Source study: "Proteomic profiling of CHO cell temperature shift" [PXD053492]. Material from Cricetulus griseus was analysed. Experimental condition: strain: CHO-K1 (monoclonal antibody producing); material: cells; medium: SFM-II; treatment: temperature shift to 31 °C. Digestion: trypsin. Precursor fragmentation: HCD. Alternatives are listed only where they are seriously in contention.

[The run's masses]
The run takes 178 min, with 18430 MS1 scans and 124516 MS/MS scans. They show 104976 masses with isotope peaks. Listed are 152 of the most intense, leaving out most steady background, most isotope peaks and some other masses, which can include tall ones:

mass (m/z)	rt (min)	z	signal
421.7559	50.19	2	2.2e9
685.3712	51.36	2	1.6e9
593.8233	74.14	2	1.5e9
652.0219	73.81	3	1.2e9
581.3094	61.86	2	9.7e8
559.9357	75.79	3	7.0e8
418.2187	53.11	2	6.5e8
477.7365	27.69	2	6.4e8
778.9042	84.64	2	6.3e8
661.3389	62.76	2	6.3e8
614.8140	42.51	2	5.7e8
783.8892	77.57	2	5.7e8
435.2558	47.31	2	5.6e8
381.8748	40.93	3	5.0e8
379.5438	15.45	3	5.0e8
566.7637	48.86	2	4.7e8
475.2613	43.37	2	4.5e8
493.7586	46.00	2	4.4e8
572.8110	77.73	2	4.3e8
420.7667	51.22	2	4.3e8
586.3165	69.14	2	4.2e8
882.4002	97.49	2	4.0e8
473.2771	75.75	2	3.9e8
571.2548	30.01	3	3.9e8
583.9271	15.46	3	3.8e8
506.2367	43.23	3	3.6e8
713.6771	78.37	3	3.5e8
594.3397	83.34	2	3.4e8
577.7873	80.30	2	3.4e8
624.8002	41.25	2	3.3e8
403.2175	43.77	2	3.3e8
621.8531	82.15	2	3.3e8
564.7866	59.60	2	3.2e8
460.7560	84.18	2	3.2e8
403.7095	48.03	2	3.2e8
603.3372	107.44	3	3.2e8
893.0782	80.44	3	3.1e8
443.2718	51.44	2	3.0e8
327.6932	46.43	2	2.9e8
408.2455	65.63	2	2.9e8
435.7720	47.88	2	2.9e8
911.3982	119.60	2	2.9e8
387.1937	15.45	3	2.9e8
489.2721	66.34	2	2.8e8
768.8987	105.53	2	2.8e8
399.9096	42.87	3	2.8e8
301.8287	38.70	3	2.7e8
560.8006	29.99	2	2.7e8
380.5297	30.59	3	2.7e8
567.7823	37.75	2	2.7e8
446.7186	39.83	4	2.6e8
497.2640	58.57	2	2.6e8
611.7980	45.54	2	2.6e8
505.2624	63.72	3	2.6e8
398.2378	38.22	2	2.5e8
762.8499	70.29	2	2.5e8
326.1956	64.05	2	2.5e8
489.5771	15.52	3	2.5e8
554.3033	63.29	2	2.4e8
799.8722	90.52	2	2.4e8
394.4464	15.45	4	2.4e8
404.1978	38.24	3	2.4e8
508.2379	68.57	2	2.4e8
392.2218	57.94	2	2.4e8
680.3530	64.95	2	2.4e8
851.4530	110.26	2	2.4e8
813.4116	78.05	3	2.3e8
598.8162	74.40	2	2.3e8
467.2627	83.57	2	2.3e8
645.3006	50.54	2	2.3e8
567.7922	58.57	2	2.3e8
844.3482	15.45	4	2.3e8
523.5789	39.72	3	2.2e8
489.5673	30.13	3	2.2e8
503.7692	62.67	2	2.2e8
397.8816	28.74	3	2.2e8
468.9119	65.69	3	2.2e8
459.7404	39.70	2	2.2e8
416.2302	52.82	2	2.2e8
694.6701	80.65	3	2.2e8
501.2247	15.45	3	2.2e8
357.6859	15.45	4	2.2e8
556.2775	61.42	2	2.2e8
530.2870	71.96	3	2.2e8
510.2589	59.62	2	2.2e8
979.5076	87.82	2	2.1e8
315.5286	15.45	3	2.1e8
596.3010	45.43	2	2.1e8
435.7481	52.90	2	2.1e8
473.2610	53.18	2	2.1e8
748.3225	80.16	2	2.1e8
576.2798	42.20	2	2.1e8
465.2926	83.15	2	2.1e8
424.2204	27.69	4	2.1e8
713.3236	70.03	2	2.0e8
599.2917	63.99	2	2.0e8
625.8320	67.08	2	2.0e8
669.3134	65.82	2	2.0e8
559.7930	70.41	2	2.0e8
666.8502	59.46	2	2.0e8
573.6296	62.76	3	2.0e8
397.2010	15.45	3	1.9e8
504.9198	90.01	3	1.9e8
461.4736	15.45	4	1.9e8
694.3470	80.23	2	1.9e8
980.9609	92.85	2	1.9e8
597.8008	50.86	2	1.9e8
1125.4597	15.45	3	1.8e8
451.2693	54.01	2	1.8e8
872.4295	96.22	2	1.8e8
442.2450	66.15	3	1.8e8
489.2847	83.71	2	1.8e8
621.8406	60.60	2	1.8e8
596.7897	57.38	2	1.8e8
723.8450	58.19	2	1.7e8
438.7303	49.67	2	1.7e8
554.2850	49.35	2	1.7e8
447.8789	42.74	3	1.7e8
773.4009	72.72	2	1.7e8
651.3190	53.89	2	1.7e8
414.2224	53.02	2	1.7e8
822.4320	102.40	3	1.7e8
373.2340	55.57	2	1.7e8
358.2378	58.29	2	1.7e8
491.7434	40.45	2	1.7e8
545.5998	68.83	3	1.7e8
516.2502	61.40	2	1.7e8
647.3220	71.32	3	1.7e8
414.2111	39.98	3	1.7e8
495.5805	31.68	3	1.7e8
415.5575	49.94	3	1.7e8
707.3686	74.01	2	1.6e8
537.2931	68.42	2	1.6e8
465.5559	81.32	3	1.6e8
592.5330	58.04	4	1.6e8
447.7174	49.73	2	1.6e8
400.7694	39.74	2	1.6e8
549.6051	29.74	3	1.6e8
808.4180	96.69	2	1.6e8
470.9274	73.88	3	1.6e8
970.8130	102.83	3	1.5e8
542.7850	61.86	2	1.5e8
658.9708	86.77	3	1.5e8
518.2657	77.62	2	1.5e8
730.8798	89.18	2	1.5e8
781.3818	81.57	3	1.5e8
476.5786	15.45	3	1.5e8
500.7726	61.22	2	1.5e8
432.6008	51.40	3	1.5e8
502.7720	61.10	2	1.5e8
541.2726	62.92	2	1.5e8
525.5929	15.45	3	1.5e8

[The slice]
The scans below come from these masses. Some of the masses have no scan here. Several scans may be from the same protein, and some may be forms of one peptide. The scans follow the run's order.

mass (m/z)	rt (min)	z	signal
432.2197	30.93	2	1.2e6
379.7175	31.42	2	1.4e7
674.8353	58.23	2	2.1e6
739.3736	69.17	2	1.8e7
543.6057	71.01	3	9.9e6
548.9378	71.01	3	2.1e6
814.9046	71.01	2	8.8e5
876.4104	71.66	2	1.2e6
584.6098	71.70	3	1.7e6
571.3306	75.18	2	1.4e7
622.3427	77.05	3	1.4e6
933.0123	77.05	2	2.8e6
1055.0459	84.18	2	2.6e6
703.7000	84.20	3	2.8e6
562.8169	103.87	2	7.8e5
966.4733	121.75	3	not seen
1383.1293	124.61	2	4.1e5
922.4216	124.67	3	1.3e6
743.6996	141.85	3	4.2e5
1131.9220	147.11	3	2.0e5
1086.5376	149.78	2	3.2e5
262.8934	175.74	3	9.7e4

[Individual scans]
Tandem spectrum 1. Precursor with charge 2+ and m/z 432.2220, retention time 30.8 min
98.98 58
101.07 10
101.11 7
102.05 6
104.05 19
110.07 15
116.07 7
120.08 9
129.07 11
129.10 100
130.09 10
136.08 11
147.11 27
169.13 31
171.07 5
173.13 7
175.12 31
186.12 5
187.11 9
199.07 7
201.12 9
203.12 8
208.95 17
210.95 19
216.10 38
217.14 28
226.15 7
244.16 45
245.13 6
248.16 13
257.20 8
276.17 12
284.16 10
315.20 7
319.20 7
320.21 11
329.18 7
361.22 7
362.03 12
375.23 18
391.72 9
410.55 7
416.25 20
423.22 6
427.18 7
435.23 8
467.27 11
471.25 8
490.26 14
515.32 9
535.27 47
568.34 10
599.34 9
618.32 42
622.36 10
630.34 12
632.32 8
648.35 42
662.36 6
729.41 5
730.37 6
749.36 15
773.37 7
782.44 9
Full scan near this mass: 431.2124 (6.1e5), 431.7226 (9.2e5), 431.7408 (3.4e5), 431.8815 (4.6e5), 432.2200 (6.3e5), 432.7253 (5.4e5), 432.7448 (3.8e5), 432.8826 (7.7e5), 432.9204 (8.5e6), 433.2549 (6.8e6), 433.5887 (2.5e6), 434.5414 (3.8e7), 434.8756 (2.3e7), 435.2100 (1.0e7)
Peak assignments:
175.12	y1 +R
276.17	y2 +T
375.23	y3 +V
535.27	y4 +C[+57.0215]
648.35	y5 +I
216.10	b2 +TN
329.18	b3 +I
630.34	y5-H2O
199.07	b2-NH3
423.22	precursor-H2O^2
Assignment: TNIC[+57.0215]VTR (prob. 99%)
Probably mixed in: VKKPDVDVTAPK, charge 3, m/z 432.92; its peaks: y1 147.11, y2 244.16, y3 315.20, y4 416.25, y5 515.32, b5 568.34, y7 729.41, b7 782.44

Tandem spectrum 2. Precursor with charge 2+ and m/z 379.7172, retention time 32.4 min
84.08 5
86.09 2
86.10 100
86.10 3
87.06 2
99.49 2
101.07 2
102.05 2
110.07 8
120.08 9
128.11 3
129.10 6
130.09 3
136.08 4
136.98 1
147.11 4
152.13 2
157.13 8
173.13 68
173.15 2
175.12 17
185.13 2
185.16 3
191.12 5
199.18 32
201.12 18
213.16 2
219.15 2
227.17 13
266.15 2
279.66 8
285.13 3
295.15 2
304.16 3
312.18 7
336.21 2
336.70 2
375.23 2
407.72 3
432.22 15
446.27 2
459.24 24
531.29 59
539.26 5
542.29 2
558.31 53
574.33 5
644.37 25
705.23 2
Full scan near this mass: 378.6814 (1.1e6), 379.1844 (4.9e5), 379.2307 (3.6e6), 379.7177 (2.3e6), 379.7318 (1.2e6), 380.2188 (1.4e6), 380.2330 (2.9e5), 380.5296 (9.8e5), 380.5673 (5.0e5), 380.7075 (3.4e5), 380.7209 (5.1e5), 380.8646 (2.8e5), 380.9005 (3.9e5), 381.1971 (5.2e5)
Peak assignments:
175.12	y1 +R
304.16	y2 +E
432.22	y4 +AG
531.29	y5 +V
266.15	y5^2
191.12	b4-NH3^2
102.05	Imm-E
Assignment: RAVAGER (prob. 35%); else something else (prob. 65%)

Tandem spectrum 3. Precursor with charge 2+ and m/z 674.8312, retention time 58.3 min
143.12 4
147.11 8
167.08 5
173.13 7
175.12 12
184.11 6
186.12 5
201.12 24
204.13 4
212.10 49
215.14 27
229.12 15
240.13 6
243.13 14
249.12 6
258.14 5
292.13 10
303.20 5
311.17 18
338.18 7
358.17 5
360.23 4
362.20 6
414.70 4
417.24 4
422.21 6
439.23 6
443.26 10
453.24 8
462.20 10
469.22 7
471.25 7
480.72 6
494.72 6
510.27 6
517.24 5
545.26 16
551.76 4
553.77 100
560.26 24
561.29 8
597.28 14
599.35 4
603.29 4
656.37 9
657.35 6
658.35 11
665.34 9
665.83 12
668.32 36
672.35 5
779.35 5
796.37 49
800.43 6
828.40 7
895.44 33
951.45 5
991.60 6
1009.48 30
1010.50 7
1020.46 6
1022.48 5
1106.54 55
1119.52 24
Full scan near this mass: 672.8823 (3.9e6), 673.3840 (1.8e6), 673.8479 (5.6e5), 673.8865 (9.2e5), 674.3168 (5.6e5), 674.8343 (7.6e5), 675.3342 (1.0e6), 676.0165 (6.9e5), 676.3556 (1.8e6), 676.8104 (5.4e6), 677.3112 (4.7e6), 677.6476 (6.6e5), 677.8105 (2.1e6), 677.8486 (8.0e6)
Peak assignments:
175.12	y1 +R
338.18	y2 +Y
469.22	y3 +M
597.28	y4 +Q
668.32	y5 +A
796.37	y6 +Q
895.44	y7 +V
1009.48	y8 +N
1106.54	y9 +P
553.77	y9^2
243.13	b2 +LE
779.35	y6-NH3
545.26	y9-NH3^2
215.14	a2
665.83	precursor-H2O^2
184.11	internal PN-CO
212.10	internal PN
311.17	internal PNV
439.23	internal PNVQ
510.27	internal PNVQA
Assignment: LEPNVQAQMYR (prob. 99%)

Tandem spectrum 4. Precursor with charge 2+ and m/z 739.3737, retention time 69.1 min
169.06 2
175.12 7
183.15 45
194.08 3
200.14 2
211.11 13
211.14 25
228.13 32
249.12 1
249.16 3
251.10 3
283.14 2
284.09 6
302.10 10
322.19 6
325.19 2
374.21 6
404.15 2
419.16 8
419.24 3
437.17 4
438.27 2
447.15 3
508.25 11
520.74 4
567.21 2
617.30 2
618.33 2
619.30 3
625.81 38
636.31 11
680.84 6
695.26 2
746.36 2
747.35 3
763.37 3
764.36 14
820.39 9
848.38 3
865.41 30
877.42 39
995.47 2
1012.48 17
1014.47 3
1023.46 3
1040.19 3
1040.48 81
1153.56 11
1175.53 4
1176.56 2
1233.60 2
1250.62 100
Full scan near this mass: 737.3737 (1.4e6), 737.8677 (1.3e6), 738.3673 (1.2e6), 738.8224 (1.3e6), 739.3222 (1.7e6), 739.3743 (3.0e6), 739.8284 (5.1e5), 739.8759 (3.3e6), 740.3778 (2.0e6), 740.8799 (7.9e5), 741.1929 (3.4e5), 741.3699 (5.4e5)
Peak assignments:
175.12	y1 +R
763.37	y6
820.39	y7 +G
877.42	y8 +G
1040.48	y9 +Y
520.74	y9^2
1153.56	y10 +I
1250.62	y11 +P
625.81	y11^2
228.13	b2 +VQ
325.19	b3 +P
438.27	b4 +I
1023.46	y9-NH3
1233.60	y11-NH3
617.30	y11-NH3^2
680.84	y12-H2O^2
211.11	b2-NH3
200.14	a2
183.15	internal PI-CO
211.14	internal PI
374.21	internal PIY
Assignment: VQPIYGGTNEIMR (prob. 99%)
Probably mixed in: EGDYFTQQGEFR, charge 2, m/z 738.82; its peaks: b3 302.10, y2 322.19, y4 508.25, y5 636.31, y6 764.36, y7 865.41, y8 1012.48

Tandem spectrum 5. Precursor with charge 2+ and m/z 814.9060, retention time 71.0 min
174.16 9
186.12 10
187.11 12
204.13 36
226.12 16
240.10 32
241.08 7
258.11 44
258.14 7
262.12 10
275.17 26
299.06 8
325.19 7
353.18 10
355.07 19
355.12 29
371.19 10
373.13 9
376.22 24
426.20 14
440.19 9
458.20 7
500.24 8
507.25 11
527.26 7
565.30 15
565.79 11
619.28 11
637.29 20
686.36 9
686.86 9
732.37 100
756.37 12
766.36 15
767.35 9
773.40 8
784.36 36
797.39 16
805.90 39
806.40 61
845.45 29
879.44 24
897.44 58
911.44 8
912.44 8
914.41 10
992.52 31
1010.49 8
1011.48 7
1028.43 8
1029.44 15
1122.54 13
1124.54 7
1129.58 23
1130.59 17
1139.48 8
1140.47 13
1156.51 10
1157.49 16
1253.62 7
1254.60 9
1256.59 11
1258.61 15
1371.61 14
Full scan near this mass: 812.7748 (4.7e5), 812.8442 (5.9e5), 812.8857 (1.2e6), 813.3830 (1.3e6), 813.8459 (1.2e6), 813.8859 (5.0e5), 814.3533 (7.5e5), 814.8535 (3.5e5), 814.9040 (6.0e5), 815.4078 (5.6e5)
Peak assignments:
204.13	y2 +GK
275.17	y3 +A
376.22	y4 +T
507.25	y5 +M
732.37	y7 +PQ
845.45	y8 +I
992.52	y9 +F
1129.58	y10 +H
565.30	y10^2
1258.61	y11 +E
686.36	y12^2 +I
258.11	b2 +EQ
371.19	b3 +I
500.24	b4 +E
637.29	b5 +H
784.36	b6 +F
897.44	b7 +I
1122.54	b9 +PQ
186.12	y2-H2O
187.11	y2-NH3
240.10	b2-H2O
241.08	b2-NH3
353.18	b3-H2O
619.28	b5-H2O
766.36	b6-H2O
879.44	b7-H2O
756.37	a6
805.90	precursor-H2O^2
806.40	precursor-NH3^2
226.12	internal PQ
458.20	internal PQMT
527.26	internal IEHF
686.86	y12^2 isotope
Assignment: EQIEHFIPQMTAGK (prob. 99%)

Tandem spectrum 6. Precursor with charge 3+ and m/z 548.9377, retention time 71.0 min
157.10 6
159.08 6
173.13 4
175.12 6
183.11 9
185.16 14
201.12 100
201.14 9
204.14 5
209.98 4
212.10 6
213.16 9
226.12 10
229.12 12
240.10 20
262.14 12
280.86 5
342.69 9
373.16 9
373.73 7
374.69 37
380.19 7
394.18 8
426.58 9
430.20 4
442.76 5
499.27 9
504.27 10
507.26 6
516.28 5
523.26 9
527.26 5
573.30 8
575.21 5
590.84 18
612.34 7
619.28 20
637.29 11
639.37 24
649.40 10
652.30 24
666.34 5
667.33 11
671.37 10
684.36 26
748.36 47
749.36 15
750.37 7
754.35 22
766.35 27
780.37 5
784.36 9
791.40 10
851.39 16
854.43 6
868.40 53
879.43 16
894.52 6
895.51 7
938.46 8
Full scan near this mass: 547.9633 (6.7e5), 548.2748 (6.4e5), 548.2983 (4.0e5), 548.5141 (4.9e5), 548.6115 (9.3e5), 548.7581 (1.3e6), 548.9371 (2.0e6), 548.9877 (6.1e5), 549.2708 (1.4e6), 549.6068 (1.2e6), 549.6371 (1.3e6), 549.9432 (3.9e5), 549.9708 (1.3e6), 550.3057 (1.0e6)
Relative to scan 5, this peptide measures about 15.99 Da heavier. The peaks in common include that scan's b5, b6 and y2. Shifted by that mass, divided by the ion's charge: that scan's y7 to 748.36, y10^2 to 573.30.
Peak assignments:
204.14	y2 +GK
523.26	y5 +M[+15.9949]TA
748.36	y7 +PQ
374.69	y7^2
573.30	y10^2 +HFI
637.29	b5
784.36	b6 +F
684.36	y7-CH4SO
342.69	y7-CH4SO^2
240.10	b2-H2O
619.28	b5-H2O
766.35	b6-H2O
879.43	b7-H2O
380.19	internal IEH
527.26	internal IEHF
Assignment: EQIEHFIPQM[+15.9949]TAGK (prob. 90%)

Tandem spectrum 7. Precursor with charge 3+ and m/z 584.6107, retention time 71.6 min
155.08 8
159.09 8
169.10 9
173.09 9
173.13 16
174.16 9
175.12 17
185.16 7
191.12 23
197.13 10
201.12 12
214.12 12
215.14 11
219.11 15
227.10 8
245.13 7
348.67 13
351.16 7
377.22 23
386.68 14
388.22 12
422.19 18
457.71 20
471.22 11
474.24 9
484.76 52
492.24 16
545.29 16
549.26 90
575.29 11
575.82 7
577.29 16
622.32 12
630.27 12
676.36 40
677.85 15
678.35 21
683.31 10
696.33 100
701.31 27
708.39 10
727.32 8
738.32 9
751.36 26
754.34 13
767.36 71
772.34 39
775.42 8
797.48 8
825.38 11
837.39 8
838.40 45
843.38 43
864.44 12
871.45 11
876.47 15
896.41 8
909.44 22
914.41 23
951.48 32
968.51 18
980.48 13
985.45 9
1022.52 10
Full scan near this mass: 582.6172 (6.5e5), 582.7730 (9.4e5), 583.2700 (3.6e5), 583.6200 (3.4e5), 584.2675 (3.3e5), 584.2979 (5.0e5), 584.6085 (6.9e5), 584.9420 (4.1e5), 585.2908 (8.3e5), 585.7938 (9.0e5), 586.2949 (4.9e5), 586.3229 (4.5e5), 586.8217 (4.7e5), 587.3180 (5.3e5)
Peak assignments:
175.12	y1 +R
377.22	y3 +TT
492.24	y4 +D
549.26	y5 +G
696.33	y6 +F
348.67	y6^2
767.36	y7 +A
838.40	y8 +A
909.44	y9 +A
980.48	y10 +A
214.12	b3 +AAA
630.27	b7
701.31	b8 +A
772.34	b9 +A
843.38	b10 +A
914.41	b11 +A
985.45	b12 +A
683.31	b8-H2O
754.34	b9-H2O
896.41	b11-H2O
Assignment: AAAGETEAAAAAAFGDTTR (prob. 99%)
Probably mixed in: FASLEFSPGSK, charge 2, m/z 585.29; its peaks: b2 219.11, y4 388.22, y6 622.32, y7 751.36, y8 864.44, y9 951.48, y10 1022.52

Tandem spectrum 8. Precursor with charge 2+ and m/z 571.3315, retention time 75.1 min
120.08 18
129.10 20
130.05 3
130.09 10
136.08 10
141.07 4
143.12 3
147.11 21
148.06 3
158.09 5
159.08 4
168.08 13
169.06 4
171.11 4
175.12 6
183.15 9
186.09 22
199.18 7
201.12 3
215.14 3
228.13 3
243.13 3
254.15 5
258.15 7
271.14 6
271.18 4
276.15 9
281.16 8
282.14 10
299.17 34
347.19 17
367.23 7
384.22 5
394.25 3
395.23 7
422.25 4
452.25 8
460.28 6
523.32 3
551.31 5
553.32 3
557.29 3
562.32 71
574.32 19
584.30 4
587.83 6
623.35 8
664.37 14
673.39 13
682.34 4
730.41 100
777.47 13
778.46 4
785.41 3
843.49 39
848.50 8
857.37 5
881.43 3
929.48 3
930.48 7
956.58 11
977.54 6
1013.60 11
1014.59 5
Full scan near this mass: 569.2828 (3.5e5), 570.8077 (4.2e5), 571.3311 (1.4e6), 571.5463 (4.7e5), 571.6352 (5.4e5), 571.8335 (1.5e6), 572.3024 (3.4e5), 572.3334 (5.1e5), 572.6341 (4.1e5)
Peak assignments:
147.11	y1 +K
276.15	y2 +E
347.19	y3 +A
460.28	y4 +I
574.32	y5 +N
673.39	y6 +V
730.41	y7 +G
843.49	y8 +L
422.25	y8^2
956.58	y9 +L
1013.60	y10 +G
186.09	b2 +QG
299.17	b3 +L
129.10	y1-H2O
130.09	y1-NH3
258.15	y2-H2O
557.29	y5-NH3
168.08	b2-H2O
169.06	b2-NH3
281.16	b3-H2O
282.14	b3-NH3
394.25	b4-H2O
395.23	b4-NH3
452.25	b5-NH3
664.37	b7-H2O
848.50	b9-H2O
977.54	b10-H2O
158.09	a2
271.18	a3
562.32	precursor-H2O^2
143.12	internal GL-CO
171.11	internal GL
228.13	internal NI
271.14	internal GVN
384.22	internal LGVN
Assignment: QGLLGVNIAEK (prob. 99%)

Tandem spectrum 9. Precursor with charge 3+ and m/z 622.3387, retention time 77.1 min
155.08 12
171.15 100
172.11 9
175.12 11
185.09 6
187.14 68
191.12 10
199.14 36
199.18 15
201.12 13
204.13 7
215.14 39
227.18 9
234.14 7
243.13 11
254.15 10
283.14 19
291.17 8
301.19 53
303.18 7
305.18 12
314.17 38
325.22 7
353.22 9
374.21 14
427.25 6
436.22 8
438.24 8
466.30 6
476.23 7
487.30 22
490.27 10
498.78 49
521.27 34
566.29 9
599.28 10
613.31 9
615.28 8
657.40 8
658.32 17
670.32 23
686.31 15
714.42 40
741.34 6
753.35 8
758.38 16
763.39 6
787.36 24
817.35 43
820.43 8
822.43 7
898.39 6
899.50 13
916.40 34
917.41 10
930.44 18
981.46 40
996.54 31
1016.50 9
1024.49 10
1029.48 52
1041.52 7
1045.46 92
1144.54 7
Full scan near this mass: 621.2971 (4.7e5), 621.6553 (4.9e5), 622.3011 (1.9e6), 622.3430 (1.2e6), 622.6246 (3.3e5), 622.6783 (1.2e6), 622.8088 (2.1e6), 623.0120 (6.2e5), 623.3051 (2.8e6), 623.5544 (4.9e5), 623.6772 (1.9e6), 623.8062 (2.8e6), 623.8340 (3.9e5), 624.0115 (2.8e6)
Peak assignments:
175.12	y1 +R
303.18	y2 +Q
374.21	y3 +A
487.30	y4 +L
657.40	y6 +GI
714.42	y7 +G
899.50	y9 +GQ
996.54	y10 +P
498.78	y10^2
155.08	b2 +GP
254.15	b3 +V
353.22	b4 +V
466.30	b5 +I
490.27	y10-NH3^2
325.22	a4
Assignment: GPVVIGSTSAPGQGGILAQR (prob. 90%)

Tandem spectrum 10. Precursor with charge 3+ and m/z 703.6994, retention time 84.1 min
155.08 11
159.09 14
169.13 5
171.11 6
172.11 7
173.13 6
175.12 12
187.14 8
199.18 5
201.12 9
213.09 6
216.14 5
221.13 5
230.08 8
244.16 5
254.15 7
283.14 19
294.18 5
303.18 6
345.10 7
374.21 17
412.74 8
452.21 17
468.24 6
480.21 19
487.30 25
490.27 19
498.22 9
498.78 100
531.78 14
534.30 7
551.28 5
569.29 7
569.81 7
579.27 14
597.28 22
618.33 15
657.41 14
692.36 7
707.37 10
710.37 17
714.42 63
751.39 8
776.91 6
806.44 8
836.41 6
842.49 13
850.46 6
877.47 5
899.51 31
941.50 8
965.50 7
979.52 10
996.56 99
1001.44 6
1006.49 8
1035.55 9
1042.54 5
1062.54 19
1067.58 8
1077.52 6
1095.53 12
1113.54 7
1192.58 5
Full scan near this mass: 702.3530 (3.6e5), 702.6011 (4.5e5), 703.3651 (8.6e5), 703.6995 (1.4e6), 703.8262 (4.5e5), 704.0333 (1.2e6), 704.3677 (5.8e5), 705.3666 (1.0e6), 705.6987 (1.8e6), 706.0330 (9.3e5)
Relative to scan 9, the neutral mass is about 244.08 Da heavier. The peaks in common include scan 9's y2, y3, y4, y6, y7, y9, y10 and y10^2. Shifted by that mass: scan 9's b3 to 498.22 (b5 here), b5 to 710.37 (b7 here).
Peak assignments:
175.12	y1 +R
303.18	y2 +Q
374.21	y3 +A
487.30	y4 +L
657.41	y6 +GI
714.42	y7 +G
842.49	y8 +Q
899.51	y9 +G
996.56	y10 +P
498.78	y10^2
1067.58	y11 +A
534.30	y11^2
806.44	y17^2
498.22	b5
597.28	b6 +V
710.37	b7 +I
1113.54	b12
979.52	y10-NH3
490.27	y10-NH3^2
569.29	y12-NH3^2
480.21	b5-H2O
579.27	b6-H2O
692.36	b7-H2O
836.41	b9-H2O
1095.53	b12-H2O
1192.58	b13-H2O
155.08	internal GP
171.11	internal IG
254.15	internal GPV
283.14	internal PGQ
Assignment: EDGPVVIGSTSAPGQGGILAQR (prob. 99%)

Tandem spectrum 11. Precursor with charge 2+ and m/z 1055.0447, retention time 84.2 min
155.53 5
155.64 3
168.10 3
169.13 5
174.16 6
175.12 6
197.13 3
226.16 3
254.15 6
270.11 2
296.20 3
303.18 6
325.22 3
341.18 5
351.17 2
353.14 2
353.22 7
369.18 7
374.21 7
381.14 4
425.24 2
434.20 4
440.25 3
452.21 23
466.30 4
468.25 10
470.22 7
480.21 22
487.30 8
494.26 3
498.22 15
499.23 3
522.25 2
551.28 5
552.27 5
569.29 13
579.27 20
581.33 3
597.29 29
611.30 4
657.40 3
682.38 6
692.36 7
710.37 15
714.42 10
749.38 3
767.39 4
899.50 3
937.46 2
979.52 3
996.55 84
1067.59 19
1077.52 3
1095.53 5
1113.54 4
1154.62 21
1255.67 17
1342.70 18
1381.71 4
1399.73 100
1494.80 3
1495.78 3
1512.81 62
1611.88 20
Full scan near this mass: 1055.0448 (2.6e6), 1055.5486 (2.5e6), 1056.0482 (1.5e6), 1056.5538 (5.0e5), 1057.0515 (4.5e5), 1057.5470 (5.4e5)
Same neutral mass as scan 10, at another charge and at about the same time. The peaks in common include scan 10's y2, y3, y4, y6, y7, y9, y10 and y11.
Peak assignments:
175.12	y1 +R
303.18	y2 +Q
374.21	y3 +A
487.30	y4 +L
657.40	y6 +GI
714.42	y7 +G
899.50	y9 +GQ
996.55	y10 +P
1067.59	y11 +A
1154.62	y12 +S
1255.67	y13 +T
1342.70	y14 +S
1399.73	y15 +G
1512.81	y16 +I
1611.88	y17 +V
498.22	b5
597.29	b6 +V
710.37	b7 +I
767.39	b8 +G
1113.54	b12
979.52	y10-NH3
1381.71	y15-H2O
1494.80	y16-H2O
1495.78	y16-NH3
381.14	b4-H2O
480.21	b5-H2O
579.27	b6-H2O
692.36	b7-H2O
749.38	b8-H2O
937.46	b10-H2O
1095.53	b12-H2O
470.22	a5
569.29	a6
682.38	a7
169.13	internal PV-CO
197.13	internal PV
254.15	internal GPV
270.11	internal DGP
296.20	internal PVV
353.22	internal GPVV
369.18	internal DGPV
466.30	internal PVVIG
Assignment: EDGPVVIGSTSAPGQGGILAQR (prob. 99%)

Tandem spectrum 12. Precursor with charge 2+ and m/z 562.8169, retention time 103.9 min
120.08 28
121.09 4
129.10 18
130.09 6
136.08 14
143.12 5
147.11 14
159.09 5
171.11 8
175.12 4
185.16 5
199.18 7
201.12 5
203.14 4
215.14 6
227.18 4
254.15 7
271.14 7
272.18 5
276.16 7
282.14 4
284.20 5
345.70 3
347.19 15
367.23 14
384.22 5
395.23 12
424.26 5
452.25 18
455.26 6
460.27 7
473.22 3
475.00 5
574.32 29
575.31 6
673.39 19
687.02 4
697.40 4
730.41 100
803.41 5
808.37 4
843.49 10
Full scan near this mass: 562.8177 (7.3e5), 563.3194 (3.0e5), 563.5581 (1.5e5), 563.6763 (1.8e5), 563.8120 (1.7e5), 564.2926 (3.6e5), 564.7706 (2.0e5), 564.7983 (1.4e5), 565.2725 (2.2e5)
Relative to scan 8, this peptide measures about 17.03 Da lighter. Shared peaks include scan 8's y1, y2, y3, y4, y5, y6, y7 and y8. Shifted by that mass: that scan's b3 to 282.14.
Peak assignments:
147.11	y1 +K
276.16	y2 +E
347.19	y3 +A
460.27	y4 +I
574.32	y5 +N
673.39	y6 +V
730.41	y7 +G
843.49	y8 +L
282.14	b3 +[-17.0265]-QGL
395.23	b4 +L
452.25	b5 +G
129.10	y1-H2O
130.09	y1-NH3
254.15	a3
367.23	a4
424.26	a5
143.12	internal GL-CO
171.11	internal GL
199.18	internal LL-CO
227.18	internal LL
271.14	internal GVN
284.20	internal GLL
384.22	internal LGVN
Assignment: [-17.0265]-QGLLGVNIAEK (prob. 99%)

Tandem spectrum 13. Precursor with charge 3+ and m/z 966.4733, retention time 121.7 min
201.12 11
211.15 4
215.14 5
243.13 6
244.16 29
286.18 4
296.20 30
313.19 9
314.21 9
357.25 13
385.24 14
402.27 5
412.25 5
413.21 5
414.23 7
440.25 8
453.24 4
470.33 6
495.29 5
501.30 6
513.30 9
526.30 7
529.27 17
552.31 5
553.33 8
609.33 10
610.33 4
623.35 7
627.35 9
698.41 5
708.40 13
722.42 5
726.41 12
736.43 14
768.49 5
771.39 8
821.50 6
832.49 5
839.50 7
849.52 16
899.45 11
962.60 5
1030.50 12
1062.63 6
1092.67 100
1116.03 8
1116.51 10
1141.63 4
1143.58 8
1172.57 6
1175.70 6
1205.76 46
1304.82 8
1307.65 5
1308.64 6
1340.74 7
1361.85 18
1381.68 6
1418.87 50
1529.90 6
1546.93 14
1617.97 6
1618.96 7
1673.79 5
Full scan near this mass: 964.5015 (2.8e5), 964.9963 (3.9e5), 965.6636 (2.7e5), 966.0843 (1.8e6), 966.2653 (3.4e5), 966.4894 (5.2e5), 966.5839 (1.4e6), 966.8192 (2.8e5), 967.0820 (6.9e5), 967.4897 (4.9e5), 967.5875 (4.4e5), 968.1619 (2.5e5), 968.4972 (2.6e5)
Peak assignments:
529.27	y4
771.39	y6 +EL
899.45	y7 +Q
1030.50	y8 +M
1143.58	y9 +L
1673.79	y13
1116.51	y18^2
1308.64	y22^2
211.15	b2 +LP
440.25	b5 +ASA
553.33	b6 +L
412.25	a5
Assignment: LPASALLGEEN[+0.9840]KGFYYLMQELPQER (prob. 70%); else LPASALLGEENKGFYYLMQELPQER selected as M+1 (prob. 15%); else something else (prob. 15%)
Either deamidation, or the instrument picked a heavier isotope.

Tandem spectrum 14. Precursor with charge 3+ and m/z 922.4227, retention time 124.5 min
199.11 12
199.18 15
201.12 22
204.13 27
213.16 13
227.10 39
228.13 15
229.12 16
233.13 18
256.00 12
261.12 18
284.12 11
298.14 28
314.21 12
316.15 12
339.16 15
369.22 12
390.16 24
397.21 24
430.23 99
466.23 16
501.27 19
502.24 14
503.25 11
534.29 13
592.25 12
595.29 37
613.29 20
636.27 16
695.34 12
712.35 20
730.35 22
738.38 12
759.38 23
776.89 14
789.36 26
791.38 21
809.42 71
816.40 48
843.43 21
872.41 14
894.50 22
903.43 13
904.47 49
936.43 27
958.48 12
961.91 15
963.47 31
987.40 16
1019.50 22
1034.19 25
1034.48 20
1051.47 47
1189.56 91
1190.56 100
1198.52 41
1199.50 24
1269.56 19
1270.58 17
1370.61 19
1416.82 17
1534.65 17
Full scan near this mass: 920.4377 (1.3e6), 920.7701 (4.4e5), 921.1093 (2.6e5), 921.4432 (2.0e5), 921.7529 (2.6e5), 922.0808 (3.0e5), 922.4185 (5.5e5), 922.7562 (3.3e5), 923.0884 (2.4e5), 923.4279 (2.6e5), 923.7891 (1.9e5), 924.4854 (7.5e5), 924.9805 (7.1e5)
Peak assignments:
204.13	y2 +GK
430.23	y4 +PE
501.27	y5 +A
789.36	y7 +C[+57.0215]Q
936.43	y8 +F
1051.47	y9 +D
1198.52	y10 +F
1269.56	y11 +A
1370.61	y12 +T
961.91	y16^2
229.12	b2 +LD
316.15	b3 +S
730.35	b7
298.14	b3-H2O
397.21	b4-H2O
613.29	b6-H2O
712.35	b7-H2O
201.12	a2
284.12	internal PEG
390.16	internal PYE
503.25	internal LPYE
Assignment: LDSVESVLPYEYTAFDFC[+57.0215]QAPEGK (prob. 99%)

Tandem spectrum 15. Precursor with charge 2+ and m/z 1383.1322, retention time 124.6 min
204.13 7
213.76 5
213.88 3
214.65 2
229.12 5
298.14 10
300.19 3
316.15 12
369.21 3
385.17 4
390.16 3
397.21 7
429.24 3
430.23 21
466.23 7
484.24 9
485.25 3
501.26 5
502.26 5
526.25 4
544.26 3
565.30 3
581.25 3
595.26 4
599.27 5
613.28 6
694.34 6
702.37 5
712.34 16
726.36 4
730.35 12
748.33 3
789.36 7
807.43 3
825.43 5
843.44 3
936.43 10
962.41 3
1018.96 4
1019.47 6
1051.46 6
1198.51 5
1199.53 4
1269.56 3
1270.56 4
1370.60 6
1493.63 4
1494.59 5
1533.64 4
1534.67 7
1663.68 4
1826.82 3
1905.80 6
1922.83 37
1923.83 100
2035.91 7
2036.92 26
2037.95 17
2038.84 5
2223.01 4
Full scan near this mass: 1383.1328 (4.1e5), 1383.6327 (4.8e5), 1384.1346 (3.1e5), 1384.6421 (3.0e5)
Same neutral mass as scan 14, in a different charge state and at about the same time. Shared peaks include that scan's y4, y5, y7, y8, y9, y10, y11 and y12.
Peak assignments:
204.13	y2 +GK
430.23	y4 +PE
501.26	y5 +A
789.36	y7 +C[+57.0215]Q
936.43	y8 +F
1051.46	y9 +D
1198.51	y10 +F
1269.56	y11 +A
1370.60	y12 +T
1533.64	y13 +Y
1922.83	y16 +PYE
2035.91	y17 +L
229.12	b2 +LD
316.15	b3 +S
544.26	b5 +VE
730.35	b7 +SV
843.44	b8 +L
484.24	y5-NH3
1905.80	y16-NH3
298.14	b3-H2O
397.21	b4-H2O
526.25	b5-H2O
613.28	b6-H2O
712.34	b7-H2O
825.43	b8-H2O
702.37	a7
300.19	internal SVL
390.16	internal PYE
1270.56	y11 isotope
Assignment: LDSVESVLPYEYTAFDFC[+57.0215]QAPEGK (prob. 99%)

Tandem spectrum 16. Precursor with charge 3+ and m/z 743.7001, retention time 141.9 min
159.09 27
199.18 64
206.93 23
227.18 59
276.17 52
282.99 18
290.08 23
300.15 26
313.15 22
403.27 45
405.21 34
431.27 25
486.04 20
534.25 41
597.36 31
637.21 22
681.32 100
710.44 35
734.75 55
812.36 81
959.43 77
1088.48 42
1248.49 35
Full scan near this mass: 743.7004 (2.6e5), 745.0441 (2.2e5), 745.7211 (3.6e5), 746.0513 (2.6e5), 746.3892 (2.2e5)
Peak assignments:
276.17	y2 +TR
405.21	y3 +E
534.25	y4 +E
681.32	y5 +F
812.36	y6 +M
959.43	y7 +F
1088.48	y8 +E
1248.49	y9 +C[+57.0215]
227.18	b2 +LL
710.44	b7
199.18	a2
290.08	internal C[+57.0215]E
300.15	internal IAD
Assignment: LLIADLAISAC[+57.0215]EFMFEETR (prob. 99%)

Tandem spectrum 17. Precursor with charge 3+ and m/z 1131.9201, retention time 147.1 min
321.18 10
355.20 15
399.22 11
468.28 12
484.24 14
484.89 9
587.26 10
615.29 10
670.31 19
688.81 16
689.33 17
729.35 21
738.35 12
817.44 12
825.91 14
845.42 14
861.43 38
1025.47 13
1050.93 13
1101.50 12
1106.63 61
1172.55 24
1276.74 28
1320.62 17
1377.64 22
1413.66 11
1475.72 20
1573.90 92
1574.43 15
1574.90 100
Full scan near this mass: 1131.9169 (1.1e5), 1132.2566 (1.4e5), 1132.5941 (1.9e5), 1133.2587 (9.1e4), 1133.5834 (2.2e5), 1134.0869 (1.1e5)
Peak assignments:
321.18	y3 +SSK
484.24	y4 +Y
670.31	y5 +W
1106.63	y9
1276.74	y11 +GI
1573.90	y14 +PSI
1101.50	b9
1172.55	b10 +A
688.81	b12^2 +FG
1475.72	b13 +V
738.35	b13^2
729.35	b13-H2O^2
355.20	internal PSIG
399.22	internal TLPS
1574.90	y14 isotope
Assignment: FSPHFLDWAAFGVMTLPSIGIPLLLWYSSK (prob. 90%)

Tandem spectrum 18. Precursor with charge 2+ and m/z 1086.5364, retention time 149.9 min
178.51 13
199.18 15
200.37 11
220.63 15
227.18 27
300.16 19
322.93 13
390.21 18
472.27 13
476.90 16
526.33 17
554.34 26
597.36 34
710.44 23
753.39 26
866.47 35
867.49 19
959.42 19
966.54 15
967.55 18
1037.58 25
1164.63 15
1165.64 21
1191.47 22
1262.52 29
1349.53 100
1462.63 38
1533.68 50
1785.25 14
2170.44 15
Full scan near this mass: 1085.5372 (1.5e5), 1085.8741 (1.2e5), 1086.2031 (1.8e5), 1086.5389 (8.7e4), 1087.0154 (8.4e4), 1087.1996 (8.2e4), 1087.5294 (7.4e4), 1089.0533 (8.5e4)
Relative to scan 16, the neutral mass is about 57.02 Da lighter. The peaks in common include scan 16's b2, b7 and y7. Moved by the same mass: that scan's y9 to 1191.47.
Peak assignments:
959.42	y7
1191.47	y9 +CE
1262.52	y10 +A
1349.53	y11 +S
1462.63	y12 +I
1533.68	y13 +A
227.18	b2 +LL
526.33	b5 +IAD
710.44	b7 +LA
199.18	a2
300.16	internal IAD
Assignment: LLIADLAISACEFMFEETR (prob. 90%)

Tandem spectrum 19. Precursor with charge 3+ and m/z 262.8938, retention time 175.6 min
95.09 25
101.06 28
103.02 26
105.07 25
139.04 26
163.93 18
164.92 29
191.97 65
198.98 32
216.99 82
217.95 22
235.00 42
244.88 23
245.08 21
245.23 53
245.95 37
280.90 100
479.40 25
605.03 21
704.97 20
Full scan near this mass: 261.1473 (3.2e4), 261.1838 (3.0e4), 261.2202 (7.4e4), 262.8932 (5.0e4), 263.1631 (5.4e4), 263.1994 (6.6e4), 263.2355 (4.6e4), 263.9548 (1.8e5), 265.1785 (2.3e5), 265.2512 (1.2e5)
Peak assignments: no assignments
Assignment: unknown

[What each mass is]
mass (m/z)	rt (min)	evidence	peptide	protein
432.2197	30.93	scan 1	TNIC[+57.0215]VTR	Acadl
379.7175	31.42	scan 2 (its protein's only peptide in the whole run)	RAVAGER (only a guess)	SH2B adapter protein 2 (A0A061I4T6), if the peptide is right (rests on one peptide)
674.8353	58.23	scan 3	LEPNVQAQMYR	Ap2a1
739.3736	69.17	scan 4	VQPIYGGTNEIMR	Acadl
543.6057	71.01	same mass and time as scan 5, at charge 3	EQIEHFIPQMTAGK	Acadl
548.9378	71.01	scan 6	EQIEHFIPQM[+15.9949]TAGK	Acadl
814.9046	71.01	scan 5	EQIEHFIPQMTAGK	Acadl
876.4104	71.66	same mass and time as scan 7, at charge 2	AAAGETEAAAAAAFGDTTR	Protein FAM177A1 (A0A8C2QEK8)
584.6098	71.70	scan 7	AAAGETEAAAAAAFGDTTR	Protein FAM177A1 (A0A8C2QEK8)
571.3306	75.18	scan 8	QGLLGVNIAEK	Acadl
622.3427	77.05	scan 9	GPVVIGSTSAPGQGGILAQR	Ssr2
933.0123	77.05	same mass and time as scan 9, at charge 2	GPVVIGSTSAPGQGGILAQR	Ssr2
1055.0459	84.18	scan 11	EDGPVVIGSTSAPGQGGILAQR	Ssr2
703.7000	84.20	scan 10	EDGPVVIGSTSAPGQGGILAQR	Ssr2
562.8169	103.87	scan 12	[-17.0265]-QGLLGVNIAEK	Acadl
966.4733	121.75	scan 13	LPASALLGEEN[+0.9840]KGFYYLMQELPQER (uncertain)	Acadl
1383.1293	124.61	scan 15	LDSVESVLPYEYTAFDFC[+57.0215]QAPEGK	Tm9sf2
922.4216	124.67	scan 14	LDSVESVLPYEYTAFDFC[+57.0215]QAPEGK	Tm9sf2
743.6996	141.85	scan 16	LLIADLAISAC[+57.0215]EFMFEETR	Acadl
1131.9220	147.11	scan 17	FSPHFLDWAAFGVMTLPSIGIPLLLWYSSK	Ssr2
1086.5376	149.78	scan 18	LLIADLAISACEFMFEETR	Acadl
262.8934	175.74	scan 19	not assigned	-

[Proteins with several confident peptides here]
- Scans 1, 4, 5, 6, 8, 12, 13, 16 and 18: 6 peptides of Long-chain specific acyl-CoA dehydrogenase, mitochondrial (Acadl, A0A061IJV6). These scans cover residues 96-106, 152-165, 268-311, 339-345 and 407-419 of its 430 residues.
- Scans 9, 10, 11 and 17: 3 peptides of Translocon-associated protein subunit beta (Ssr2, G3HGA2). These scans cover residues 116-137 and 143-172 of its 183 residues.